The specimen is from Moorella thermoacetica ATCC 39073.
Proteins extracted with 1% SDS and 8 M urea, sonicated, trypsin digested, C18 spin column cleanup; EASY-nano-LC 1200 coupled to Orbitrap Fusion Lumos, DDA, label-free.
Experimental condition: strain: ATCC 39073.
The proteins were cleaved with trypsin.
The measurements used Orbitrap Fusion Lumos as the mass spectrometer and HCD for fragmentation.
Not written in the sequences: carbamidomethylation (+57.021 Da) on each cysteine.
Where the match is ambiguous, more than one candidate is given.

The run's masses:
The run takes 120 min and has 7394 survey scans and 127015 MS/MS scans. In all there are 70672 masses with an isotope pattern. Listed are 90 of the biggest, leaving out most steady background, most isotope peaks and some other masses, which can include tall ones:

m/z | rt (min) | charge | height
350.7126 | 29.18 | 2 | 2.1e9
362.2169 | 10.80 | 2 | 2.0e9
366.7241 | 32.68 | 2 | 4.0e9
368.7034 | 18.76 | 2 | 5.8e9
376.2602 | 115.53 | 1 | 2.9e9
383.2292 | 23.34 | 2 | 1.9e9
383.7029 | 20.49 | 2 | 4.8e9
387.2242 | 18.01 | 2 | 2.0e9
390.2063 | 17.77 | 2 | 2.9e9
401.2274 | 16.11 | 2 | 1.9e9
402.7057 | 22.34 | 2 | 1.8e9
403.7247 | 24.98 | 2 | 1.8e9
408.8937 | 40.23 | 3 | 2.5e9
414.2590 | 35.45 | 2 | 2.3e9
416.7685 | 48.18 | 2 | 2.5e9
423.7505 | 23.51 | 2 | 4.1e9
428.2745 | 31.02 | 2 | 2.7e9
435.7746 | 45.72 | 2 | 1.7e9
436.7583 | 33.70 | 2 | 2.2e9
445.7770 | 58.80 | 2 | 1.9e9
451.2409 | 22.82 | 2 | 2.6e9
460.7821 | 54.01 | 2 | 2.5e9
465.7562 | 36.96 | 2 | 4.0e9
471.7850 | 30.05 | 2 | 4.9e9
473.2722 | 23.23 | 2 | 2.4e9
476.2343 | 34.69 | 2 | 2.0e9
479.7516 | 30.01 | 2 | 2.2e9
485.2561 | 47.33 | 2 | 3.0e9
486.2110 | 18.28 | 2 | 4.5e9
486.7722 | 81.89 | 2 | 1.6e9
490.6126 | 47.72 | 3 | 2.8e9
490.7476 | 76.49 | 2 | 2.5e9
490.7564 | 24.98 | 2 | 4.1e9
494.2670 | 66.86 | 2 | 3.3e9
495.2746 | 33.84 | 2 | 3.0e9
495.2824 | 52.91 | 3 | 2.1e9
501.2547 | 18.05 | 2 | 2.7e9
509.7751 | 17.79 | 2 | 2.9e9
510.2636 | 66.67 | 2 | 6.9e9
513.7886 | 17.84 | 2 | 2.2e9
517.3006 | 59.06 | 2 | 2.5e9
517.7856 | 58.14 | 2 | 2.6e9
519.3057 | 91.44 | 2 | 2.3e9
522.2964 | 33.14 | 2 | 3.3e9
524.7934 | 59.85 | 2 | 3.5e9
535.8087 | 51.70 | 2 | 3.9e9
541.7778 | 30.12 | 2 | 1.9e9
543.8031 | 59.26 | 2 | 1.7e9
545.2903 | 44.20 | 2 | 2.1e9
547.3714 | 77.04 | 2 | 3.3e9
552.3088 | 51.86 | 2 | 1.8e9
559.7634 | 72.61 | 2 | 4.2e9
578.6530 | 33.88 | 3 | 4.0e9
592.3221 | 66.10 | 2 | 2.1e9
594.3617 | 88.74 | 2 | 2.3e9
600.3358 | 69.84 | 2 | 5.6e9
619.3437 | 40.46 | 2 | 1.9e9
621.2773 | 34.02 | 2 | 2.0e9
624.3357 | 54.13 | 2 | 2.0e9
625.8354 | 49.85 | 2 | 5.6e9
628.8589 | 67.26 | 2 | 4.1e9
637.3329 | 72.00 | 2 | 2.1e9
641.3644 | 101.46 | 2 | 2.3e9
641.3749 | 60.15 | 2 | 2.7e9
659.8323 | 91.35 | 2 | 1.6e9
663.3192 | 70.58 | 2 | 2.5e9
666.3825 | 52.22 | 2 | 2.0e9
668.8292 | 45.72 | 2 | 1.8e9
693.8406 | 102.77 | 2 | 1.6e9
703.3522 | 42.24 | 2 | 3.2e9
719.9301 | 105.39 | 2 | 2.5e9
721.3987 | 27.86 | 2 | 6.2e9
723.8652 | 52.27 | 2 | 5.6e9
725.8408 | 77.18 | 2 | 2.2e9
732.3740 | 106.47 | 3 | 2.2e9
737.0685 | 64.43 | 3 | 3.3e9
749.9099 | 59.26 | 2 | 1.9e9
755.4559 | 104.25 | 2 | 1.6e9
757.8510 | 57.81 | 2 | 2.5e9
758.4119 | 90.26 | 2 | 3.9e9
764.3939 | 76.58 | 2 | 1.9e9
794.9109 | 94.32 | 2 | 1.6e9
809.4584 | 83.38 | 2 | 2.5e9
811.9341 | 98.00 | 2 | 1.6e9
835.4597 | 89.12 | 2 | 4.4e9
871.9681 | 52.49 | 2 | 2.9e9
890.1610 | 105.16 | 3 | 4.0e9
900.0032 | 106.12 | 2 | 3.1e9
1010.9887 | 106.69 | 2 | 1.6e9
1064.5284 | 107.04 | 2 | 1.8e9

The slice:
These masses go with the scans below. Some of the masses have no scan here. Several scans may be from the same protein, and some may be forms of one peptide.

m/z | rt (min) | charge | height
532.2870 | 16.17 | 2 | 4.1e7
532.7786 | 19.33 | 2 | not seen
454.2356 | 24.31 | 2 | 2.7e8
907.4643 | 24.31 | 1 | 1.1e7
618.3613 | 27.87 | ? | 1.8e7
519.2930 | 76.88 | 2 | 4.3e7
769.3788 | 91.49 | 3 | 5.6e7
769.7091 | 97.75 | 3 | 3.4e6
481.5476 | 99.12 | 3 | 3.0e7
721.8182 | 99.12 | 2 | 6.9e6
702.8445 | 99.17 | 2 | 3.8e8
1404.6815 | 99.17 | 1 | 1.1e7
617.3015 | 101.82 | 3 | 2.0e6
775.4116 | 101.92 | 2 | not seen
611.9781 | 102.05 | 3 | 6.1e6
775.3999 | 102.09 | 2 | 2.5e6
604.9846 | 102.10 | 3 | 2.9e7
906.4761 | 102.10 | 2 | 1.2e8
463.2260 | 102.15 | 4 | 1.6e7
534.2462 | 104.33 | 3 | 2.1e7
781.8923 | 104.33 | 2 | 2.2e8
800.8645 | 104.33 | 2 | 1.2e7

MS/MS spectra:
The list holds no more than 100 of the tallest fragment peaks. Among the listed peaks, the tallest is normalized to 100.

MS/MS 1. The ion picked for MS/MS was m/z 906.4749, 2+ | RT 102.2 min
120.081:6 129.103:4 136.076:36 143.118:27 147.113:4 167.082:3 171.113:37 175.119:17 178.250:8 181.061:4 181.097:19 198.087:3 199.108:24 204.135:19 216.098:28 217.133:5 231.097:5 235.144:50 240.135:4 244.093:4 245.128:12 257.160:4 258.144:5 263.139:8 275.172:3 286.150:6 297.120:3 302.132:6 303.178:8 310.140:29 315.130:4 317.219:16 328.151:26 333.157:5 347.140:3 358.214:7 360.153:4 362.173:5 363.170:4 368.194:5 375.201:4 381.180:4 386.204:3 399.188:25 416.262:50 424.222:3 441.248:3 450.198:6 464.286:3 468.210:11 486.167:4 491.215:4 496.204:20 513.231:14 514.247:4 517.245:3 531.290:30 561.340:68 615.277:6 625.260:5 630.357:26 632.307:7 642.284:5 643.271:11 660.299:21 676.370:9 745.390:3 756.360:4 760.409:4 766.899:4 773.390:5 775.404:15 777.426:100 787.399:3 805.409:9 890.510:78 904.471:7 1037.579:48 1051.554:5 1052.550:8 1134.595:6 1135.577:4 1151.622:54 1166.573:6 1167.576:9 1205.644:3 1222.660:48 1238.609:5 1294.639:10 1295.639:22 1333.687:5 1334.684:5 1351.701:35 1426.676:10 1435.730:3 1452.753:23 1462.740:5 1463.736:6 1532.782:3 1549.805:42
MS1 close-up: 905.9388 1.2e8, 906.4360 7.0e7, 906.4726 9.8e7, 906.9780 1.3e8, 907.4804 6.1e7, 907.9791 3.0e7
Annotation: {"120.081": "imm(F)", "136.076": "imm(Y)", "175.119": "y1", "181.097": "PT-H2O internal", "199.108": "PT internal", "231.097": "TE internal", "235.144": "a2", "245.128": "b2-H2O", "263.139": "b2", "286.150": "y2-NH3", "297.120": "EAN-H2O internal", "303.178": "y2", "310.140": "PTE-H2O internal", "315.130": "EAN internal", "328.151": "PTE internal", "333.157": "ANF internal", "362.173": "FVD internal", "375.201": "NFI internal", "399.188": "PTEA internal", "416.262": "y3", "513.231": "PTEAN internal", "531.290": "y4", "630.357": "y5", "660.299": "PTEANF internal", "766.899": "y13-NH3(2+)", "775.404": "y13(2+)", "777.426": "y6", "890.510": "y7", "1037.579": "y8", "1134.595": "y9-NH3", "1151.622": "y9", "1205.644": "y10-NH3", "1222.660": "y10", "1333.687": "y11-H2O", "1334.684": "y11-NH3", "1351.701": "y11", "1435.730": "y12-NH3", "1452.753": "y12", "1532.782": "y13-NH3", "1549.805": "y13"}
Likeliest peptide: YVPTEANFIFVDIQR [secure, 99%]
Protein: Histidinol-phosphate aminotransferase (hisC, Q2RL44)
Another precursor seems to contribute: GISQMGADFVEDPFLGK [z=2] - y1 147.113, b2 171.113, y2 204.135, b3 258.144, y3 317.219, b4 386.204, y4 464.286, b5 517.245, y5 561.340, y6 676.370, y7 805.409, y9 1051.554, y10 1166.573, y12 1294.639

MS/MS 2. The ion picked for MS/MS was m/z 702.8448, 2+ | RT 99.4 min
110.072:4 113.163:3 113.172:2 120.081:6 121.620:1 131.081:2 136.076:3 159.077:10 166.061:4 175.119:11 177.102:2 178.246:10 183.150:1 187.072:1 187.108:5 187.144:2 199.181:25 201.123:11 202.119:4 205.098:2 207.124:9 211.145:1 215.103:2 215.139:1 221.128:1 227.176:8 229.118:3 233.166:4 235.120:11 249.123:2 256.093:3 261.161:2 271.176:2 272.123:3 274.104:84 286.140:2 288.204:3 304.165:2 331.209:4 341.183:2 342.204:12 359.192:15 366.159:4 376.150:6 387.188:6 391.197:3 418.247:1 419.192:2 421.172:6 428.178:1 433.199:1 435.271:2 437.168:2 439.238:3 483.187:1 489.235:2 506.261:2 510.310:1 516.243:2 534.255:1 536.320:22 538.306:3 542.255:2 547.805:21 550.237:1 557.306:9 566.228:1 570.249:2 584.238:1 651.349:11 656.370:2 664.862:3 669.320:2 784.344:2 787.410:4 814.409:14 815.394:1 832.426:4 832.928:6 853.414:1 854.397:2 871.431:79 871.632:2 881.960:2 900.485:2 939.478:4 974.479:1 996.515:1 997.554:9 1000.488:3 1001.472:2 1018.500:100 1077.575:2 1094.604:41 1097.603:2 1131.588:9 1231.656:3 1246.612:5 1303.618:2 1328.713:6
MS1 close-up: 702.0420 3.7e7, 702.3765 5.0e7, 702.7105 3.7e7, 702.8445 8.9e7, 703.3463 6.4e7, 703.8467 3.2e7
Annotation: {"120.081": "imm(F)", "131.081": "a2", "136.076": "imm(Y)", "159.077": "b2", "175.119": "y1", "177.102": "FG-CO internal", "201.123": "DI-CO internal", "205.098": "FG internal", "221.128": "TF-CO internal", "229.118": "DI internal", "233.166": "IF-CO internal", "249.123": "TF internal", "256.093": "b3-H2O", "261.161": "IF internal", "271.176": "y2-NH3", "274.104": "b3", "286.140": "GDI internal", "288.204": "y2", "359.192": "a4", "387.188": "b4", "418.247": "y3-NH3", "435.271": "y3", "437.168": "GYDT internal", "483.187": "FGYD internal", "506.261": "a5", "516.243": "b5-H2O", "534.255": "b5", "536.320": "y4", "651.349": "y5", "814.409": "y6", "853.414": "y7-H2O", "871.431": "y7", "1000.488": "y8-H2O", "1001.472": "y8-NH3", "1018.500": "y8", "1131.588": "y9", "1246.612": "y10"}
Likeliest peptide: TGDIFGYDTFLR [secure, 99%]
Protein: Histidinol-phosphate aminotransferase (hisC, Q2RL44)
Another precursor seems to contribute: LLDVGFMPHPPIMVPEVGR [z=3] - b2 227.176, y3 331.209, b3 342.204, y5 557.306, y6 656.370, y7 787.410, y9 997.554, y10 1094.604, y11 1231.656, y12 1328.713

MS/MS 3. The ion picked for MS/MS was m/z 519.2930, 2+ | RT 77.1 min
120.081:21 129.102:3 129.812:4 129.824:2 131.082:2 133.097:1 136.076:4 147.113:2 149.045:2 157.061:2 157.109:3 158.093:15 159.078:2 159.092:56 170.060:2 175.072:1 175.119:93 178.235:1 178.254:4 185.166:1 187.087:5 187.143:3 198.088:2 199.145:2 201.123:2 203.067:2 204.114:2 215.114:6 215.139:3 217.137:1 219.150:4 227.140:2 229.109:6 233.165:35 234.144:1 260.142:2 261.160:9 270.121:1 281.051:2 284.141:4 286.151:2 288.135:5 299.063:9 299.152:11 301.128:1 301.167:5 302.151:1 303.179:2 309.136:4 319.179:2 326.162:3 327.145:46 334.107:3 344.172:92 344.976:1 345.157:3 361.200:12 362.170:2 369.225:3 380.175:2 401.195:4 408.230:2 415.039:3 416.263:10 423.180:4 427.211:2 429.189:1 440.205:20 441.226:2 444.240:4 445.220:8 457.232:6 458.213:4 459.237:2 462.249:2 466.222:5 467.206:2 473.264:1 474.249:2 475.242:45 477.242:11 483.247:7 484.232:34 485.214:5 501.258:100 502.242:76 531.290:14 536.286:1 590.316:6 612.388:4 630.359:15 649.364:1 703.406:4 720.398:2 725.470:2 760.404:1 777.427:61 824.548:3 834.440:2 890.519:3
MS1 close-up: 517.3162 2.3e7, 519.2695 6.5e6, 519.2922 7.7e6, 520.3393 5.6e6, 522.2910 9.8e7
Against scan 1, this peptide measures about 774.36 Da lighter. Shared peaks include scan 1's y1, y2, y3, y4, y5, y6 and y7.
Annotation: {"120.081": "imm(F)", "157.109": "y1-H2O", "158.093": "y1-NH3", "175.119": "y1", "233.165": "a2", "261.160": "b2", "286.151": "y2-NH3", "303.179": "y2", "362.170": "FVD internal", "408.230": "b3", "416.263": "y3", "531.290": "y4", "630.359": "y5", "760.404": "y6-NH3", "777.427": "y6", "890.519": "y7"}
Likeliest peptide: FIFVDIQR [secure, 99%]
Protein: Histidinol-phosphate aminotransferase (hisC, Q2RL44)

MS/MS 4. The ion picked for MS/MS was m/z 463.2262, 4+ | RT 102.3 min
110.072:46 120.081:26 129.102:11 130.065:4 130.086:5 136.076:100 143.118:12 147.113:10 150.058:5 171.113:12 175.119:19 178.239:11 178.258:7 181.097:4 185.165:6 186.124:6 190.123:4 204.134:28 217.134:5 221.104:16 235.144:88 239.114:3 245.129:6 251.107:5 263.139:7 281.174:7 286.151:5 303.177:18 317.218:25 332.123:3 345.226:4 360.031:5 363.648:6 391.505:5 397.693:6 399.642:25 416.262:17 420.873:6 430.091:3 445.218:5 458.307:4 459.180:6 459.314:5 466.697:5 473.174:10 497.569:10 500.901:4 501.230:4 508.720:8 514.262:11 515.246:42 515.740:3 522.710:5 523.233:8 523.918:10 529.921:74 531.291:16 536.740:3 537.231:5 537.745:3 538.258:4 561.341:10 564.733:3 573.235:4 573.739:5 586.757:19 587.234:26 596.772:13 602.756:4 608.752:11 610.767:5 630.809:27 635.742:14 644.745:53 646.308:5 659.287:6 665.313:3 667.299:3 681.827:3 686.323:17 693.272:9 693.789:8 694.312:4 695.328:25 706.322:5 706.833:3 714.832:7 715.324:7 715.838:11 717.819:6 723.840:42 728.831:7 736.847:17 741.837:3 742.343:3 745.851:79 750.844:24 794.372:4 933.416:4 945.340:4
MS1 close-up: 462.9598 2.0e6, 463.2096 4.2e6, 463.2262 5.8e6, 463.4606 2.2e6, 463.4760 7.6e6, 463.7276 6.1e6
Annotation: none made
Likeliest peptide: unassigned

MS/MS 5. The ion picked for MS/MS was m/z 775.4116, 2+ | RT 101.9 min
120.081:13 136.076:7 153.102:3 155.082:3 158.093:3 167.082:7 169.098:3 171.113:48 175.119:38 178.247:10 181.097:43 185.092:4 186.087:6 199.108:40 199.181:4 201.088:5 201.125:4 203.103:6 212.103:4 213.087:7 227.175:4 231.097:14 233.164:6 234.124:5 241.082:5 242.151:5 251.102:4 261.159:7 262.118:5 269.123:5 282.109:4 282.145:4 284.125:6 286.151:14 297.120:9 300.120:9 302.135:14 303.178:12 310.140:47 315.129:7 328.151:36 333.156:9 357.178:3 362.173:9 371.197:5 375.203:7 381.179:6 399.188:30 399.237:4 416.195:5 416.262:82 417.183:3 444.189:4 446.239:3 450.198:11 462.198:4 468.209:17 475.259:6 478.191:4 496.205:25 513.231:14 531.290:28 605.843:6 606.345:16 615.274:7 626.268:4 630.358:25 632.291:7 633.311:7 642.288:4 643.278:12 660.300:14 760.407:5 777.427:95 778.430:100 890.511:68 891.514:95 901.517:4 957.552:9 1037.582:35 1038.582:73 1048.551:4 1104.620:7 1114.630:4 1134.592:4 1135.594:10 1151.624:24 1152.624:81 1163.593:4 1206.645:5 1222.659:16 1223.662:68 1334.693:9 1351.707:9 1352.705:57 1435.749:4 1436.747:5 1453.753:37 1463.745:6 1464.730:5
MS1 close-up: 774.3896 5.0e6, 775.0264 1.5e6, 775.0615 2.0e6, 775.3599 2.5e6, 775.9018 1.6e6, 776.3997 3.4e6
Compared with scan 1, the neutral mass is about 262.13 Da lighter. The peaks in common include that scan's y4, y5, y6, y7, y8, y9, y10 and y11.
Annotation: {"120.081": "imm(F)", "158.093": "y1-NH3", "171.113": "a2", "175.119": "y1", "181.097": "b2-H2O", "186.087": "AN internal", "199.108": "b2", "201.088": "EA internal", "203.103": "TE-CO internal", "213.087": "TE-H2O internal", "231.097": "TE internal", "233.164": "FI-CO internal", "234.124": "NF-CO internal", "242.151": "IQ internal", "261.159": "FI internal", "262.118": "NF internal", "284.125": "TEA-H2O internal", "286.151": "y2-NH3", "297.120": "EAN-H2O internal", "302.135": "TEA internal", "303.178": "y2", "310.140": "b3-H2O", "315.129": "EAN internal", "328.151": "b3", "333.156": "ANF internal", "357.178": "DIQ internal", "362.173": "FVD internal", "375.203": "NFI internal", "381.179": "b4-H2O", "399.188": "b4", "399.237": "y3-NH3", "416.262": "y3", "446.239": "ANFI internal", "462.198": "EANF internal", "475.259": "IFVD internal", "496.205": "b5-NH3", "513.231": "b5", "531.290": "y4", "630.358": "y5", "642.288": "b6-H2O", "643.278": "b6-NH3", "660.300": "b6", "760.407": "y6-NH3", "777.427": "y6", "890.511": "y7", "1037.582": "y8", "1134.592": "y9-NH3", "1151.624": "y9", "1222.659": "y10", "1351.707": "y11"}
Likeliest peptide: PTEANFIFVDIQR [probable, 90%]
Protein: Histidinol-phosphate aminotransferase (hisC, Q2RL44)

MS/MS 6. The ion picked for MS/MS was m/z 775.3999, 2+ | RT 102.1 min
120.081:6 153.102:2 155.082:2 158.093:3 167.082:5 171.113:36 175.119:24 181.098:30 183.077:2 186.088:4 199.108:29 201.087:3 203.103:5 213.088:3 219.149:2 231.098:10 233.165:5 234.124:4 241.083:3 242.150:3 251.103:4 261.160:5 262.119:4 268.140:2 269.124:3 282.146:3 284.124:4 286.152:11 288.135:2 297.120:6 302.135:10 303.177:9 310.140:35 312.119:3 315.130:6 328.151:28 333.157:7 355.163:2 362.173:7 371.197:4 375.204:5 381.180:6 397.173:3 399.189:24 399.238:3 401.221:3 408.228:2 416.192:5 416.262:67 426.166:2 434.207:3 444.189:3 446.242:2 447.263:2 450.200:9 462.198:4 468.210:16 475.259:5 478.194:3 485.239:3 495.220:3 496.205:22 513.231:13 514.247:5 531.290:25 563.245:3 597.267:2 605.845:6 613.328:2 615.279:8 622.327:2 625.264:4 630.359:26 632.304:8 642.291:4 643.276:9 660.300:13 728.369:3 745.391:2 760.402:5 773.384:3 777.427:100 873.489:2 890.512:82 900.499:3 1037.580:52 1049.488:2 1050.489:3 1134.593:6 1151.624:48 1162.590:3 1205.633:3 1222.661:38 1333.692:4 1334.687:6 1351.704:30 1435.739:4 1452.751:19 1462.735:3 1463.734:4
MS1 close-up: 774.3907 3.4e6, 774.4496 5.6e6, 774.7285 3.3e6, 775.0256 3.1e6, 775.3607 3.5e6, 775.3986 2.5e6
Same precursor as scan 5 and at about the same time. The peaks in common include that scan's y4, y5, y6, y7, y8, y9, y10 and y11.
Annotation: {"120.081": "imm(F)", "158.093": "y1-NH3", "171.113": "a2", "175.119": "y1", "181.098": "b2-H2O", "183.077": "EA-H2O internal", "186.088": "AN internal", "199.108": "b2", "201.087": "EA internal", "203.103": "TE-CO internal", "213.088": "TE-H2O internal", "231.098": "TE internal", "233.165": "FI-CO internal", "234.124": "NF-CO internal", "242.150": "IQ internal", "261.160": "FI internal", "262.119": "NF internal", "284.124": "TEA-H2O internal", "286.152": "y2-NH3", "297.120": "EAN-H2O internal", "302.135": "TEA internal", "303.177": "y2", "310.140": "b3-H2O", "315.130": "EAN internal", "328.151": "b3", "333.157": "ANF internal", "362.173": "FVD internal", "375.204": "NFI internal", "381.180": "b4-H2O", "399.189": "b4", "399.238": "y3-NH3", "408.228": "FIF internal", "416.262": "y3", "446.242": "ANFI internal", "462.198": "EANF internal", "475.259": "IFVD internal", "485.239": "a5", "495.220": "b5-H2O", "496.205": "b5-NH3", "513.231": "b5", "531.290": "y4", "613.328": "y5-NH3", "630.359": "y5", "632.304": "a6", "642.291": "b6-H2O", "643.276": "b6-NH3", "660.300": "b6", "745.391": "a7", "760.402": "y6-NH3", "773.384": "b7", "777.427": "y6", "873.489": "y7-NH3", "890.512": "y7", "1037.580": "y8", "1134.593": "y9-NH3", "1151.624": "y9", "1205.633": "y10-NH3", "1222.661": "y10", "1333.692": "y11-H2O", "1334.687": "y11-NH3", "1351.704": "y11", "1452.751": "y12"}
Likeliest peptide: PTEANFIFVDIQR [probable, 90%]
Protein: Histidinol-phosphate aminotransferase (hisC, Q2RL44)

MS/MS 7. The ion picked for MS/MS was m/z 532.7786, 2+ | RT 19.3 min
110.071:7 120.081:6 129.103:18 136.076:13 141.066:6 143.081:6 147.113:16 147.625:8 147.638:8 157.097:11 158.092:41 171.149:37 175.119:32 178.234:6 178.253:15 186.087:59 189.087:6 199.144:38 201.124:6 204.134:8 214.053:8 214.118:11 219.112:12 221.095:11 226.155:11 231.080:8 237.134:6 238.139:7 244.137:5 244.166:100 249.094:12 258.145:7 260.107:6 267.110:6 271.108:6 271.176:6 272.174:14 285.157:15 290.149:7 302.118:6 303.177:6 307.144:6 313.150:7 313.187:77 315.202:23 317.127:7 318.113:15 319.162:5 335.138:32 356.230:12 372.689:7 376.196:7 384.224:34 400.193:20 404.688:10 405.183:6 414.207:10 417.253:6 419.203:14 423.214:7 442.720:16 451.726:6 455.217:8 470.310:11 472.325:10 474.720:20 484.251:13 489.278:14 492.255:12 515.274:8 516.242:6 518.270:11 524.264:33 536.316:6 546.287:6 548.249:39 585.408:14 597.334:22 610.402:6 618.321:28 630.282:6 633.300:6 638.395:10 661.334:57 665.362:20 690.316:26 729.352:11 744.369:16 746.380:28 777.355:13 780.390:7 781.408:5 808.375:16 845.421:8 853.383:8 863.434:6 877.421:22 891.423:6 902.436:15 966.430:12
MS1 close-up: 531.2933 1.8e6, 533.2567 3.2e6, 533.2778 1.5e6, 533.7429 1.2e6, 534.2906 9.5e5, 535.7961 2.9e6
Annotation: {"120.081": "imm(F)", "158.092": "y1-NH3", "175.119": "y1", "271.176": "y2-NH3", "400.193": "b3", "524.264": "prec-NH3(2+)", "536.316": "y4", "630.282": "b5", "665.362": "y5", "777.355": "b6", "780.390": "y6", "891.423": "y7-NH3"}
Likeliest peptide: RQN[+0.9840]ETFIR [probable, 85%]
Protein: Histidinol-phosphate aminotransferase (hisC, Q2RL44)

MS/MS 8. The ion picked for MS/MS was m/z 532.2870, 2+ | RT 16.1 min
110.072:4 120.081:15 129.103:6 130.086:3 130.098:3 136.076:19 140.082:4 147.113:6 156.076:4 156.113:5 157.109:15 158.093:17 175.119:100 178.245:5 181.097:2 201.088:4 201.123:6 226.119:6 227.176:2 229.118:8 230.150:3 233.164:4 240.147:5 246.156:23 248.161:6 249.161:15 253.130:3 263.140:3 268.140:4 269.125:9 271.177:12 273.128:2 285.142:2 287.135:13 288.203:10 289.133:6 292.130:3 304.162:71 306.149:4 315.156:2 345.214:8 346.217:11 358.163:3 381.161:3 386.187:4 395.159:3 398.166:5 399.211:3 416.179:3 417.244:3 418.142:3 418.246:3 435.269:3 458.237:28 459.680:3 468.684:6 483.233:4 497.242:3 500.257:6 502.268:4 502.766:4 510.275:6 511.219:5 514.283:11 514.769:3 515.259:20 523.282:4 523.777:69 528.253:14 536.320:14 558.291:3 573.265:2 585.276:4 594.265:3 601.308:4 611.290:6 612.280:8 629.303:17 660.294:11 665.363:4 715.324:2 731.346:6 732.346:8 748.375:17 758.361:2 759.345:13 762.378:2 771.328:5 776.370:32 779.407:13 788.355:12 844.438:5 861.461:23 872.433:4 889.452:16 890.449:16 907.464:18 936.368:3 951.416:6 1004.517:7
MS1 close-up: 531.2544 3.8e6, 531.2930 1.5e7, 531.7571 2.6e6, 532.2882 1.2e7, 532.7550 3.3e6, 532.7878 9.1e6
Compared with scan 7, the neutral mass is about 0.98 Da lighter. The peaks in common include that scan's y1, y4 and y5. Moved by the same mass: that scan's b3 to 399.211, b5 to 629.303, b6 to 776.370, y6 to 779.407.
Annotation: {"120.081": "imm(F)", "157.109": "y1-H2O", "158.093": "y1-NH3", "175.119": "y1", "268.140": "b2-NH3", "271.177": "y2-NH3", "288.203": "y2", "306.149": "b5-H2O(2+)", "315.156": "b5(2+)", "399.211": "b3", "418.246": "y3-NH3", "435.269": "y3", "500.257": "a4", "523.282": "prec-H2O(2+)", "523.777": "prec-NH3(2+)", "528.253": "b4", "536.320": "y4", "601.308": "a5", "611.290": "b5-H2O", "612.280": "b5-NH3", "629.303": "b5", "665.363": "y5", "748.375": "a6", "758.361": "b6-H2O", "759.345": "b6-NH3", "762.378": "y6-NH3", "776.370": "b6", "779.407": "y6", "861.461": "a7", "872.433": "b7-NH3", "889.452": "b7", "890.449": "b7 iso1", "907.464": "y7"}
Likeliest peptide: RQNETFIR [secure, 99%]
Protein: Histidinol-phosphate aminotransferase (hisC, Q2RL44)
Another precursor seems to contribute: IYQSDPDAR [z=2] - y2 246.156, y4 458.237, y5 573.265, y6 660.294, y7 788.355, y8 951.416

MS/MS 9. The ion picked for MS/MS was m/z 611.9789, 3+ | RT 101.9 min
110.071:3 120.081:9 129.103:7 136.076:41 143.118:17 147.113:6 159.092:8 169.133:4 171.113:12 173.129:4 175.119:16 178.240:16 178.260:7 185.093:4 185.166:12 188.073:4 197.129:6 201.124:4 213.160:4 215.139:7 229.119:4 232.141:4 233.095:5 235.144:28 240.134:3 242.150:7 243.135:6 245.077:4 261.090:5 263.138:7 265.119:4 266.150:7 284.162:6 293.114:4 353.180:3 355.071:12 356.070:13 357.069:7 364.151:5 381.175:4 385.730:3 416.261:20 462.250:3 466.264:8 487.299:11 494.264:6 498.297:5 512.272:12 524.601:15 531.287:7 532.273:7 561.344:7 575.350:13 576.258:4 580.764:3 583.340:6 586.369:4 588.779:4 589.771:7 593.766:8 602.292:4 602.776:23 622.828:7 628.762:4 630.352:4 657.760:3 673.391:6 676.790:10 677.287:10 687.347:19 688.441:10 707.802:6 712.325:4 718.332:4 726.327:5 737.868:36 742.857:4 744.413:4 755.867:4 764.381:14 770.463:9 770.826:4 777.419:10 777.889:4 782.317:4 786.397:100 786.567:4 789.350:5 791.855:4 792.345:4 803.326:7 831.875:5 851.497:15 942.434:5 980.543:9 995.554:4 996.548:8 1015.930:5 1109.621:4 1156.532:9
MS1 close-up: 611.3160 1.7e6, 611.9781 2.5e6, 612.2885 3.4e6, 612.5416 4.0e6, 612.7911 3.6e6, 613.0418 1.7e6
Relative to scan 1, this peptide measures about 21.98 Da heavier. Recurring here: that scan's b2, y1, y3, y4, y5 and y6. Shifted by that mass, divided by the ion's charge: that scan's y13(2+) to 786.397.
Annotation: {"120.081": "imm(F)", "136.076": "imm(Y)", "175.119": "y1", "235.144": "a2", "263.138": "b2", "266.150": "y4(2+)", "416.261": "y3", "524.601": "y13(3+)", "531.287": "y4", "630.352": "y5", "687.347": "y11(2+)", "737.868": "y12(2+)", "777.419": "y6", "777.889": "y13-NH3(2+)", "786.397": "y13(2+)"}
Likeliest peptide: YVPTEANFIFVDIQR and a sodium ion in place of a proton (+21.982 Da), position not fixed by the fragments [probable, 90%]
Protein: Histidinol-phosphate aminotransferase (hisC, Q2RL44)

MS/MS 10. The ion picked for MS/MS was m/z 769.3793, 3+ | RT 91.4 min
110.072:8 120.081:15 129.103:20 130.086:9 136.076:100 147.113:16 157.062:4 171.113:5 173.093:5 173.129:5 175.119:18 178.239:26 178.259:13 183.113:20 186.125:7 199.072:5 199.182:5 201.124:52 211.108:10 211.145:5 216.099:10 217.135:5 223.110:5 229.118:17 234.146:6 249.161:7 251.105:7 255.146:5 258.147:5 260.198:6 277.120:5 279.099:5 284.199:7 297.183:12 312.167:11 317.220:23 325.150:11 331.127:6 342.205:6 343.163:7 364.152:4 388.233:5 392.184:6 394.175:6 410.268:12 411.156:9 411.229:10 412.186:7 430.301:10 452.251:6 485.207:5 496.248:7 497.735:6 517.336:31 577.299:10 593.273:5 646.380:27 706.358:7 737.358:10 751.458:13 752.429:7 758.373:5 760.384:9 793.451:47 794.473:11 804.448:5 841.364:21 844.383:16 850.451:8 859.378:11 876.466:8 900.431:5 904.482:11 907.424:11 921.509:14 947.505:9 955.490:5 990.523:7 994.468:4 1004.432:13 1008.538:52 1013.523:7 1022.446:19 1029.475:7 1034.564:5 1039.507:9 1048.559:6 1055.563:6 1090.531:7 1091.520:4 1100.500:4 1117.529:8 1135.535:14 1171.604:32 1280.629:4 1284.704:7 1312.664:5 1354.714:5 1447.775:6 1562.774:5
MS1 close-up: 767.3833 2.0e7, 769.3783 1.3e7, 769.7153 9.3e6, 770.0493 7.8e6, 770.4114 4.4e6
Annotation: {"120.081": "imm(F)", "129.103": "y1-H2O", "130.086": "y1-NH3", "136.076": "imm(Y)", "147.113": "y1", "171.113": "LG internal", "186.125": "GK internal", "201.124": "a2", "211.108": "b2-H2O", "216.099": "SQ internal", "223.110": "YS-CO internal", "229.118": "b2", "251.105": "YS internal", "258.147": "SLG internal", "260.198": "y2", "277.120": "FE internal", "279.099": "DY internal", "317.220": "y3", "325.150": "b3-H2O", "331.127": "NSE internal", "343.163": "b3", "364.152": "FES internal", "392.184": "DYL internal", "412.186": "b4-H2O", "430.301": "y4", "452.251": "y8-H2O(2+)", "517.336": "y5", "577.299": "y10-H2O(2+)", "646.380": "y6", "793.451": "y7", "841.364": "b8-H2O", "859.378": "b8", "904.482": "y8-NH3", "921.509": "y8", "990.523": "y9-H2O", "1004.432": "b9-H2O", "1008.538": "y9", "1022.446": "b9", "1039.507": "y18(2+)", "1117.529": "b10-H2O", "1135.535": "b10", "1171.604": "y10", "1284.704": "y11", "1447.775": "y12", "1562.774": "y13"}
Likeliest peptide: EVNSEGKDYLYSQFESLGLK [secure, 99%]
Protein: Histidinol-phosphate aminotransferase (hisC, Q2RL44)
Another precursor seems to contribute: IIGLLEAAEMEPPR [z=2] - y1 175.119, b3 284.199, y8 900.431, y9 1029.475, y12 1312.664

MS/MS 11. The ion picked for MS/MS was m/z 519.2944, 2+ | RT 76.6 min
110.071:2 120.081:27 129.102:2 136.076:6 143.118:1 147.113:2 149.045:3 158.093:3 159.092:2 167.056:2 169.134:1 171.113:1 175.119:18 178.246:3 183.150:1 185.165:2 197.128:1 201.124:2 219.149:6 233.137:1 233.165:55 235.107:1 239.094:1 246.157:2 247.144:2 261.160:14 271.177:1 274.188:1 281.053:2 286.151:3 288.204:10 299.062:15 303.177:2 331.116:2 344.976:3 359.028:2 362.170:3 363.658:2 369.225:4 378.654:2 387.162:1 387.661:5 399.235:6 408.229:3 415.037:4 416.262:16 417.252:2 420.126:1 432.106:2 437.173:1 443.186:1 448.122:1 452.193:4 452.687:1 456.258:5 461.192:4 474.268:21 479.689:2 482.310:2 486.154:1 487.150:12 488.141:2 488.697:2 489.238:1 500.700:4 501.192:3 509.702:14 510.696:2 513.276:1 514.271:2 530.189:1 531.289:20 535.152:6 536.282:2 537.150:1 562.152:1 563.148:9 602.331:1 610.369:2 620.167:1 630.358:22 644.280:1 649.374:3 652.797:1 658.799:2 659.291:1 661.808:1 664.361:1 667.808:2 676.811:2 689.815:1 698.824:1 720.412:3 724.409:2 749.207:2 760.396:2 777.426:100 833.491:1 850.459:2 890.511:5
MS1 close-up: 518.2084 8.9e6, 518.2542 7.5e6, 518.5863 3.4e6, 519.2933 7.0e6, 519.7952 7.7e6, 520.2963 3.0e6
Same precursor as scan 3 and at about the same time. Shared peaks include that scan's b3, y1, y2, y3, y4, y5, y6 and y7.
Annotation: {"120.081": "imm(F)", "158.093": "y1-NH3", "175.119": "y1", "219.149": "FV-CO internal", "233.165": "a2", "247.144": "FV internal", "261.160": "b2", "286.151": "y2-NH3", "303.177": "y2", "362.170": "FVD internal", "399.235": "y3-NH3", "408.229": "b3", "416.262": "y3", "513.276": "y4-H2O", "531.289": "y4", "630.358": "y5", "760.396": "y6-NH3", "777.426": "y6", "890.511": "y7"}
Likeliest peptide: FIFVDIQR [secure, 99%]
Protein: Histidinol-phosphate aminotransferase (hisC, Q2RL44)

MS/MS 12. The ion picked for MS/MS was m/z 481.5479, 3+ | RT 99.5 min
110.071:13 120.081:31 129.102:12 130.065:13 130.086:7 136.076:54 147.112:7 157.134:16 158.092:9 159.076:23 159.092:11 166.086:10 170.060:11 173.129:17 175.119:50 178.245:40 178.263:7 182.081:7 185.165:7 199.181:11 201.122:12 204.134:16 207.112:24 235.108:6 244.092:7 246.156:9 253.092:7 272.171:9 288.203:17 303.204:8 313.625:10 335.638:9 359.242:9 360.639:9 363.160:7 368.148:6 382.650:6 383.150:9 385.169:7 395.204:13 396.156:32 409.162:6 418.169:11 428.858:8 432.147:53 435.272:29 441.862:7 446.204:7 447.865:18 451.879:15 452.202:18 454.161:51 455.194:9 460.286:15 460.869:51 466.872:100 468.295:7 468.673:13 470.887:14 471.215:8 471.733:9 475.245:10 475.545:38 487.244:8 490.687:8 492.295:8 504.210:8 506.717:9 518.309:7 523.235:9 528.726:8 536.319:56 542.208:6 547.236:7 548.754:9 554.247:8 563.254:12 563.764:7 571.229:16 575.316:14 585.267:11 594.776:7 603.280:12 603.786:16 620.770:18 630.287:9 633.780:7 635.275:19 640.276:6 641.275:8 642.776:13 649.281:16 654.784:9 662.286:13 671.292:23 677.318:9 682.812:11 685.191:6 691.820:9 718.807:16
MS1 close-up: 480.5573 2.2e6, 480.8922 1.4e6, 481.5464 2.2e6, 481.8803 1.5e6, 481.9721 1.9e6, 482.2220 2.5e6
Compared with scan 2, this peptide measures about 37.95 Da heavier. The peaks in common include scan 2's b2, y1, y2, y3 and y4.
Annotation: {"120.081": "imm(F)", "136.076": "imm(Y)", "158.092": "y1-NH3", "159.076": "b2", "175.119": "y1", "288.203": "y2", "418.169": "y6-NH3(2+)", "428.858": "y10(3+)", "435.272": "y3", "447.865": "y11(3+)", "455.194": "y7(2+)", "475.545": "prec-H2O(3+)", "518.309": "y4-H2O", "528.726": "y8(2+)", "536.319": "y4", "585.267": "y9(2+)", "633.780": "y10-H2O(2+)", "642.776": "y10(2+)", "662.286": "y11-H2O(2+)", "671.292": "y11(2+)"}
Likeliest peptide: TGDIFGYDTFLR and a calcium ion in place of two protons (+37.947 Da), position not fixed by the fragments [probable, 90%]
Protein: Histidinol-phosphate aminotransferase (hisC, Q2RL44)

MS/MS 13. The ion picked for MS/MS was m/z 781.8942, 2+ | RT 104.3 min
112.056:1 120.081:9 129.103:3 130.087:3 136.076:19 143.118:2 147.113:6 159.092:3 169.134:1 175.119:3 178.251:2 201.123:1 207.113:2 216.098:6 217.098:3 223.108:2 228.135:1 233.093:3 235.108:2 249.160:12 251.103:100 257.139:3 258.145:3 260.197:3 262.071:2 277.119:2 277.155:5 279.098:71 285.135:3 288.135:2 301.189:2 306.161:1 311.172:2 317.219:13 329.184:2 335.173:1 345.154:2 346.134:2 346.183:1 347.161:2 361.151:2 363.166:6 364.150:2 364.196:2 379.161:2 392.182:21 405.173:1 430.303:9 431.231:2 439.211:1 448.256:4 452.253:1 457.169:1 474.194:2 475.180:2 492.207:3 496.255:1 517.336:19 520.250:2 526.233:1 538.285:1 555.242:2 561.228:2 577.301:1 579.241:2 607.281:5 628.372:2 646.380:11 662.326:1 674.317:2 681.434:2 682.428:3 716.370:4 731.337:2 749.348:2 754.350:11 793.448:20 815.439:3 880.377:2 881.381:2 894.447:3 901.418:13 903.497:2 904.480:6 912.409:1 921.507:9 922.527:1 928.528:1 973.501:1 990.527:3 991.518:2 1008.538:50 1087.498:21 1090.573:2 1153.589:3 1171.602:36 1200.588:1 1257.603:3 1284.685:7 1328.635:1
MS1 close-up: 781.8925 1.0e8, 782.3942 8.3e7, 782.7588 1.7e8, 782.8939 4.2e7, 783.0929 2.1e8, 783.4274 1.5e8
Against scan 10, this peptide measures about 743.34 Da lighter. Recurring here: that scan's y4, y5, y6, y7, y8, y9, y10 and y11. Moved by the same mass: that scan's b9 to 279.098 (b2 here), b10 to 392.182 (b3 here).
Annotation: {"120.081": "imm(F)", "129.103": "y1-H2O", "130.087": "y1-NH3", "136.076": "imm(Y)", "147.113": "y1", "201.123": "SL internal", "216.098": "SQ internal", "249.160": "YL-CO internal", "251.103": "a2", "258.145": "SLG internal", "260.197": "y2", "277.119": "FE internal", "277.155": "YL internal", "279.098": "b2", "317.219": "y3", "361.151": "YSQ-H2O internal", "364.150": "FES internal", "379.161": "YSQ internal", "392.182": "b3", "430.303": "y4", "452.253": "y8-H2O(2+)", "492.207": "SQFE internal", "496.255": "y9-NH3(2+)", "517.336": "y5", "526.233": "YSQF internal", "555.242": "b4", "577.301": "y10-H2O(2+)", "628.372": "y6-H2O", "646.380": "y6", "793.448": "y7", "903.497": "y8-H2O", "904.480": "y8-NH3", "921.507": "y8", "990.527": "y9-H2O", "991.518": "y9-NH3", "1008.538": "y9", "1153.589": "y10-H2O", "1171.602": "y10", "1284.685": "y11"}
Likeliest peptide: DYLYSQFESLGLK [secure, 99%]
Protein: Histidinol-phosphate aminotransferase (hisC, Q2RL44)
Another precursor seems to contribute: FSAGIWFFSGSNSR [z=2] - y1 175.119, b2 235.108, b4 363.166, y5 520.250, y6 607.281, b6 662.326, y7 754.350, y8 901.418, y9 1087.498, y10 1200.588, y11 1257.603, y12 1328.635

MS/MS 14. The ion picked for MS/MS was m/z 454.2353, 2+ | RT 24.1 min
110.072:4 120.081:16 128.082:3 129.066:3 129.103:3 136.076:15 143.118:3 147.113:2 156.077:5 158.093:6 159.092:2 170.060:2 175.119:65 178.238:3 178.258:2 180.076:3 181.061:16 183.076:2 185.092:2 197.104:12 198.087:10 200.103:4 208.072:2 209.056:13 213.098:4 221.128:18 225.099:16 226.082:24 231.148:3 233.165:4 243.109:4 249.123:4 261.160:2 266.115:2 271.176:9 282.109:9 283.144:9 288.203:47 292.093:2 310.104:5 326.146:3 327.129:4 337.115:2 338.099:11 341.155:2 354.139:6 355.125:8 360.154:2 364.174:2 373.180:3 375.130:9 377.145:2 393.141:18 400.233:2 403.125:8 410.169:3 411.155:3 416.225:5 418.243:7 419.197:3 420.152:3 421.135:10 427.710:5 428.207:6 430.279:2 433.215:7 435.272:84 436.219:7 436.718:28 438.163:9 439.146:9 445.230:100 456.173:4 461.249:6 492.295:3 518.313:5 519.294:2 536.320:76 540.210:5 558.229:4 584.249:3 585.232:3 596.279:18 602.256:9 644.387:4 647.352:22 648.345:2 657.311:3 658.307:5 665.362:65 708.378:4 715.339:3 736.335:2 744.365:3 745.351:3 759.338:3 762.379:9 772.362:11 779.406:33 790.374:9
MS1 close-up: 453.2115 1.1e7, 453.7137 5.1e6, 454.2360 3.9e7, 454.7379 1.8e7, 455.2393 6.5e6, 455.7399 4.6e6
Relative to scan 8, the neutral mass is about 156.10 Da lighter. The peaks in common include scan 8's y1, y2, y3, y4, y5 and y6. Shifted by that mass: scan 8's b3 to 243.109 (b2 here).
Annotation: {"120.081": "imm(F)", "158.093": "y1-NH3", "175.119": "y1", "221.128": "TF-CO internal", "225.099": "b2-H2O", "226.082": "b2-NH3", "233.165": "FI-CO internal", "243.109": "b2", "249.123": "TF internal", "261.160": "FI internal", "271.176": "y2-NH3", "288.203": "y2", "354.139": "b3-H2O", "355.125": "b3-NH3", "418.243": "y3-NH3", "435.272": "y3", "445.230": "prec-H2O(2+)", "456.173": "b4-NH3", "518.313": "y4-H2O", "519.294": "y4-NH3", "536.320": "y4", "602.256": "b5-H2O", "647.352": "y5-H2O", "665.362": "y5", "715.339": "b6-H2O", "762.379": "y6-NH3", "779.406": "y6"}
Likeliest peptide: QNETFIR [secure, 99%]
Protein: Histidinol-phosphate aminotransferase (hisC, Q2RL44)

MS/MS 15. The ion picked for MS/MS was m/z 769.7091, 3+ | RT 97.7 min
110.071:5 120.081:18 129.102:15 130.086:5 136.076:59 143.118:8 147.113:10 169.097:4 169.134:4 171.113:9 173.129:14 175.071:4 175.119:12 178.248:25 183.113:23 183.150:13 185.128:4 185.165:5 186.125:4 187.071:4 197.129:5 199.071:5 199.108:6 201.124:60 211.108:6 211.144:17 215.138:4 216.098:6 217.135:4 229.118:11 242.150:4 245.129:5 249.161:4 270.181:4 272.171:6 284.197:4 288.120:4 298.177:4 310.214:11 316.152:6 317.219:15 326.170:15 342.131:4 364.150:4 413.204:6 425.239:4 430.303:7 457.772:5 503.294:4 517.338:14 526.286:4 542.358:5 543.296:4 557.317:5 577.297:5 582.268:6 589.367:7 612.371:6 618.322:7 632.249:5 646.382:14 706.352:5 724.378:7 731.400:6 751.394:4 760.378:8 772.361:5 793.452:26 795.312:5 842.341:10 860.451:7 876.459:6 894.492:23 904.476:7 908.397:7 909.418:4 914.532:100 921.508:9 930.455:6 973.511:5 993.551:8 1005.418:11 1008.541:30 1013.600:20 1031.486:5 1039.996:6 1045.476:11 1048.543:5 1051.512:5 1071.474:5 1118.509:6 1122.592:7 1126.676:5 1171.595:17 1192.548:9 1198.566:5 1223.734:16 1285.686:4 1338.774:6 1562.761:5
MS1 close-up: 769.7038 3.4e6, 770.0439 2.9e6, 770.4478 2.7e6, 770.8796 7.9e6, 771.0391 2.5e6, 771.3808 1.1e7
Relative to scan 10, the neutral mass is about 0.99 Da heavier. Recurring here: scan 10's y4, y5, y6, y7, y8, y9, y10 and y13. Shifted by that mass, divided by the ion's charge: that scan's y18(2+) to 1039.996.
Annotation: {"120.081": "imm(F)", "129.102": "y1-H2O", "130.086": "y1-NH3", "136.076": "imm(Y)", "147.113": "y1", "201.124": "a2", "211.108": "b2-H2O", "229.118": "b2", "284.197": "LGL internal", "316.152": "a3", "317.219": "y3", "364.150": "FES internal", "430.303": "y4", "517.338": "y5", "577.297": "y10-H2O(2+)", "646.382": "y6", "724.378": "y12(2+)", "793.452": "y7", "842.341": "b8-H2O", "904.476": "y8-NH3", "921.508": "y8", "930.455": "y16-NH3(2+)", "1005.418": "b9-H2O", "1008.541": "y9", "1031.486": "y18-NH3(2+)", "1039.996": "y18(2+)", "1118.509": "b10-H2O", "1171.595": "y10", "1562.761": "y13"}
Likeliest peptide: EVN[+0.9840]SEGKDYLYSQFESLGLK [probable, 90%]
Protein: Histidinol-phosphate aminotransferase (hisC, Q2RL44)

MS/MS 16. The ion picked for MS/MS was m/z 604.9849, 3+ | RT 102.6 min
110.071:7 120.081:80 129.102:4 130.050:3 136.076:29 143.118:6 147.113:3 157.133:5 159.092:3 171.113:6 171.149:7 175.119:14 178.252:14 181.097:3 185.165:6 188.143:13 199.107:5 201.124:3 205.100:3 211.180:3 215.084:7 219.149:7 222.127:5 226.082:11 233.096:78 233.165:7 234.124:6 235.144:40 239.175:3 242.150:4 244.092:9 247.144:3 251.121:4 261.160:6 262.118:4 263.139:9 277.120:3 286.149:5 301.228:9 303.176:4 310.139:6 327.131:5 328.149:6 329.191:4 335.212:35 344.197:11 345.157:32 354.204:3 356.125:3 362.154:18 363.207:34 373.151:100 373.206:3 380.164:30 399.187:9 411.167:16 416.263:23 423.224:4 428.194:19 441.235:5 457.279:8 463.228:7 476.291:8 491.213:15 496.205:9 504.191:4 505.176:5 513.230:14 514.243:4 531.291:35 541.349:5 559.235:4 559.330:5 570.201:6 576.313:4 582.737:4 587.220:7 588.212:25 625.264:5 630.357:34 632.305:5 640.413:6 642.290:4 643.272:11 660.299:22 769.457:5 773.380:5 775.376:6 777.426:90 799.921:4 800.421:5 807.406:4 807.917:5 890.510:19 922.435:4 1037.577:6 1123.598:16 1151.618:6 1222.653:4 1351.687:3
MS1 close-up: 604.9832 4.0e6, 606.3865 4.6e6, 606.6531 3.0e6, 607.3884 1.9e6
Annotation: {"120.081": "imm(F)", "136.076": "imm(Y)", "175.119": "y1", "235.144": "a2", "263.139": "b2", "286.149": "y2-NH3", "303.176": "y2", "310.139": "PTE-H2O internal", "328.149": "PTE internal", "399.187": "PTEA internal", "416.263": "y3", "513.230": "PTEAN internal", "531.291": "y4", "576.313": "y9(2+)", "630.357": "y5", "660.299": "PTEANF internal", "777.426": "y6", "890.510": "y7", "922.435": "b8", "1037.577": "y8", "1151.618": "y9", "1222.653": "y10", "1351.687": "y11"}
Likeliest peptide: YVPTEANFIFVDIQR picked at isotope +1 [secure, 99%]
Protein: Histidinol-phosphate aminotransferase (hisC, Q2RL44)

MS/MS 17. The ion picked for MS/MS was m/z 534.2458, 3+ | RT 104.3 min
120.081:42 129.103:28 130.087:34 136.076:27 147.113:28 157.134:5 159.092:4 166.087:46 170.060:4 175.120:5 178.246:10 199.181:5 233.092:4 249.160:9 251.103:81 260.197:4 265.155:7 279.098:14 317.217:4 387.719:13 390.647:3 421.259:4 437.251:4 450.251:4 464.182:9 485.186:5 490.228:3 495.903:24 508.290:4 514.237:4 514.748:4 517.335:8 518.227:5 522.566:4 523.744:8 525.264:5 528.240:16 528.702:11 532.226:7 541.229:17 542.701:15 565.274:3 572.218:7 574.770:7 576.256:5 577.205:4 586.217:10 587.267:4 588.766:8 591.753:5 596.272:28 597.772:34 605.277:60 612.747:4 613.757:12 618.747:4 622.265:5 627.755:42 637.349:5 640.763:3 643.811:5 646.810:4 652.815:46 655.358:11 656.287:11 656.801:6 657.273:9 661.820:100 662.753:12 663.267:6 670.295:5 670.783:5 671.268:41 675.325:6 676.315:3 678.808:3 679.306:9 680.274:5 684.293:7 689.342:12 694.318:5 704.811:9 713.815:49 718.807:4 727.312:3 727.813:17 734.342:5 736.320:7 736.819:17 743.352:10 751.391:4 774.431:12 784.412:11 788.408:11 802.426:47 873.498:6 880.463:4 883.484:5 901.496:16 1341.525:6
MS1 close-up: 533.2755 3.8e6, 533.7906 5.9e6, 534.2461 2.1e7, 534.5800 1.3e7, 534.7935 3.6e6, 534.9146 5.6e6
Against scan 13, the neutral mass is about 37.94 Da heavier. Recurring here: scan 13's b2, y1, y2, y3 and y5.
Annotation: {"120.081": "imm(F)", "129.103": "y1-H2O", "130.087": "y1-NH3", "136.076": "imm(Y)", "147.113": "y1", "251.103": "a2", "260.197": "y2", "279.098": "b2", "317.217": "y3", "495.903": "y12(3+)", "517.335": "y5", "523.744": "y9(2+)", "528.240": "prec-H2O(3+)", "596.272": "y10-H2O(2+)", "605.277": "y10(2+)", "652.815": "y11-H2O(2+)", "661.820": "y11(2+)", "734.342": "y12-H2O(2+)", "743.352": "y12(2+)", "1341.525": "b11"}
Likeliest peptide: DYLYSQFESLGLK with a calcium ion in place of two protons (+37.947 Da); the site is not settled [probable, 90%]
Protein: Histidinol-phosphate aminotransferase (hisC, Q2RL44)

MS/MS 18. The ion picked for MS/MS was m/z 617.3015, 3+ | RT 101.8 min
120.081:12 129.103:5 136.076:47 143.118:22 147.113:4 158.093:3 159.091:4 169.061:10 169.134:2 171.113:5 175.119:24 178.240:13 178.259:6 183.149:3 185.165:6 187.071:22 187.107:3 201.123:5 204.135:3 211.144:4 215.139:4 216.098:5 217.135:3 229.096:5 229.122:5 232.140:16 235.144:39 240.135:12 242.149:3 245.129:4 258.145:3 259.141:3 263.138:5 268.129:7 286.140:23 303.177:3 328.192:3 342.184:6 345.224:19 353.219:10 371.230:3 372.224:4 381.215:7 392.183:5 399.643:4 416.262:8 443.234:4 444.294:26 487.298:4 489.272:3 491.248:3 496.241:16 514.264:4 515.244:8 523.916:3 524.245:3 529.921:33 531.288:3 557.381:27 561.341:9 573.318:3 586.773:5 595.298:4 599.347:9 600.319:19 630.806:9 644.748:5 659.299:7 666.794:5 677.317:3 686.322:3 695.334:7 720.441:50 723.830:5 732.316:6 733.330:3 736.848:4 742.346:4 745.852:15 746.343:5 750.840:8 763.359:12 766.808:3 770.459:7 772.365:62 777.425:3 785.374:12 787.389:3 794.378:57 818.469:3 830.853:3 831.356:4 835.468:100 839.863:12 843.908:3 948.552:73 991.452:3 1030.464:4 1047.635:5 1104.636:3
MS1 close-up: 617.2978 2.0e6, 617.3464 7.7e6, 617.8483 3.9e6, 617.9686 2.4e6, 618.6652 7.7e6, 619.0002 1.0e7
Annotation: none made
Likeliest peptide: no peptide assigned

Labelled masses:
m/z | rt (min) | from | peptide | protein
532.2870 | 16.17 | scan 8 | RQNETFIR | hisC
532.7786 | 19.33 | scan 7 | RQN[+0.9840]ETFIR | hisC
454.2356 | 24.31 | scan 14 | QNETFIR | hisC
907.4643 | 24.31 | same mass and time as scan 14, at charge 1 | QNETFIR | hisC
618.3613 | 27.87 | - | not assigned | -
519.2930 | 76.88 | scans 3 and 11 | FIFVDIQR | hisC
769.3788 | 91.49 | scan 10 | EVNSEGKDYLYSQFESLGLK | hisC
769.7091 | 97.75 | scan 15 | EVN[+0.9840]SEGKDYLYSQFESLGLK | hisC
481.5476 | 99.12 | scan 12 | TGDIFGYDTFLR plus a calcium ion in place of two protons (+37.947 Da), site not determined | hisC
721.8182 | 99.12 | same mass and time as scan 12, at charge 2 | TGDIFGYDTFLR and a calcium ion in place of two protons (+37.947 Da), position not fixed by the fragments | hisC
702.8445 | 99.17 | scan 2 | TGDIFGYDTFLR | hisC
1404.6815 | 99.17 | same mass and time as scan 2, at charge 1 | TGDIFGYDTFLR | hisC
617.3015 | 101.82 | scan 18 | not assigned | -
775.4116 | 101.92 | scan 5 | PTEANFIFVDIQR | hisC
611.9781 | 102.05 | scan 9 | YVPTEANFIFVDIQR, carrying a sodium ion in place of a proton (+21.982 Da) at an undetermined site | hisC
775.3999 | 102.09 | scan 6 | PTEANFIFVDIQR | hisC
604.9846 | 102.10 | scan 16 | YVPTEANFIFVDIQR picked at isotope +1 | hisC
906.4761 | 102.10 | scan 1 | YVPTEANFIFVDIQR | hisC
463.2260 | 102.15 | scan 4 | not assigned | -
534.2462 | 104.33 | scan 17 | DYLYSQFESLGLK plus a calcium ion in place of two protons (+37.947 Da), site not determined | hisC
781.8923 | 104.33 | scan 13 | DYLYSQFESLGLK | hisC
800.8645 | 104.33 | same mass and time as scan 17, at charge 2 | DYLYSQFESLGLK, carrying a calcium ion in place of two protons (+37.947 Da) at an undetermined site | hisC

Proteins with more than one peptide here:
- Scans 1, 2, 3, 5, 6, 7, 8, 9, 10, 11, 12, 13, 14, 15, 16 and 17: 8 peptides of Histidinol-phosphate aminotransferase (hisC, Q2RL44). These scans cover residues 302-336, 354-365 and 372-379 of its 386 residues.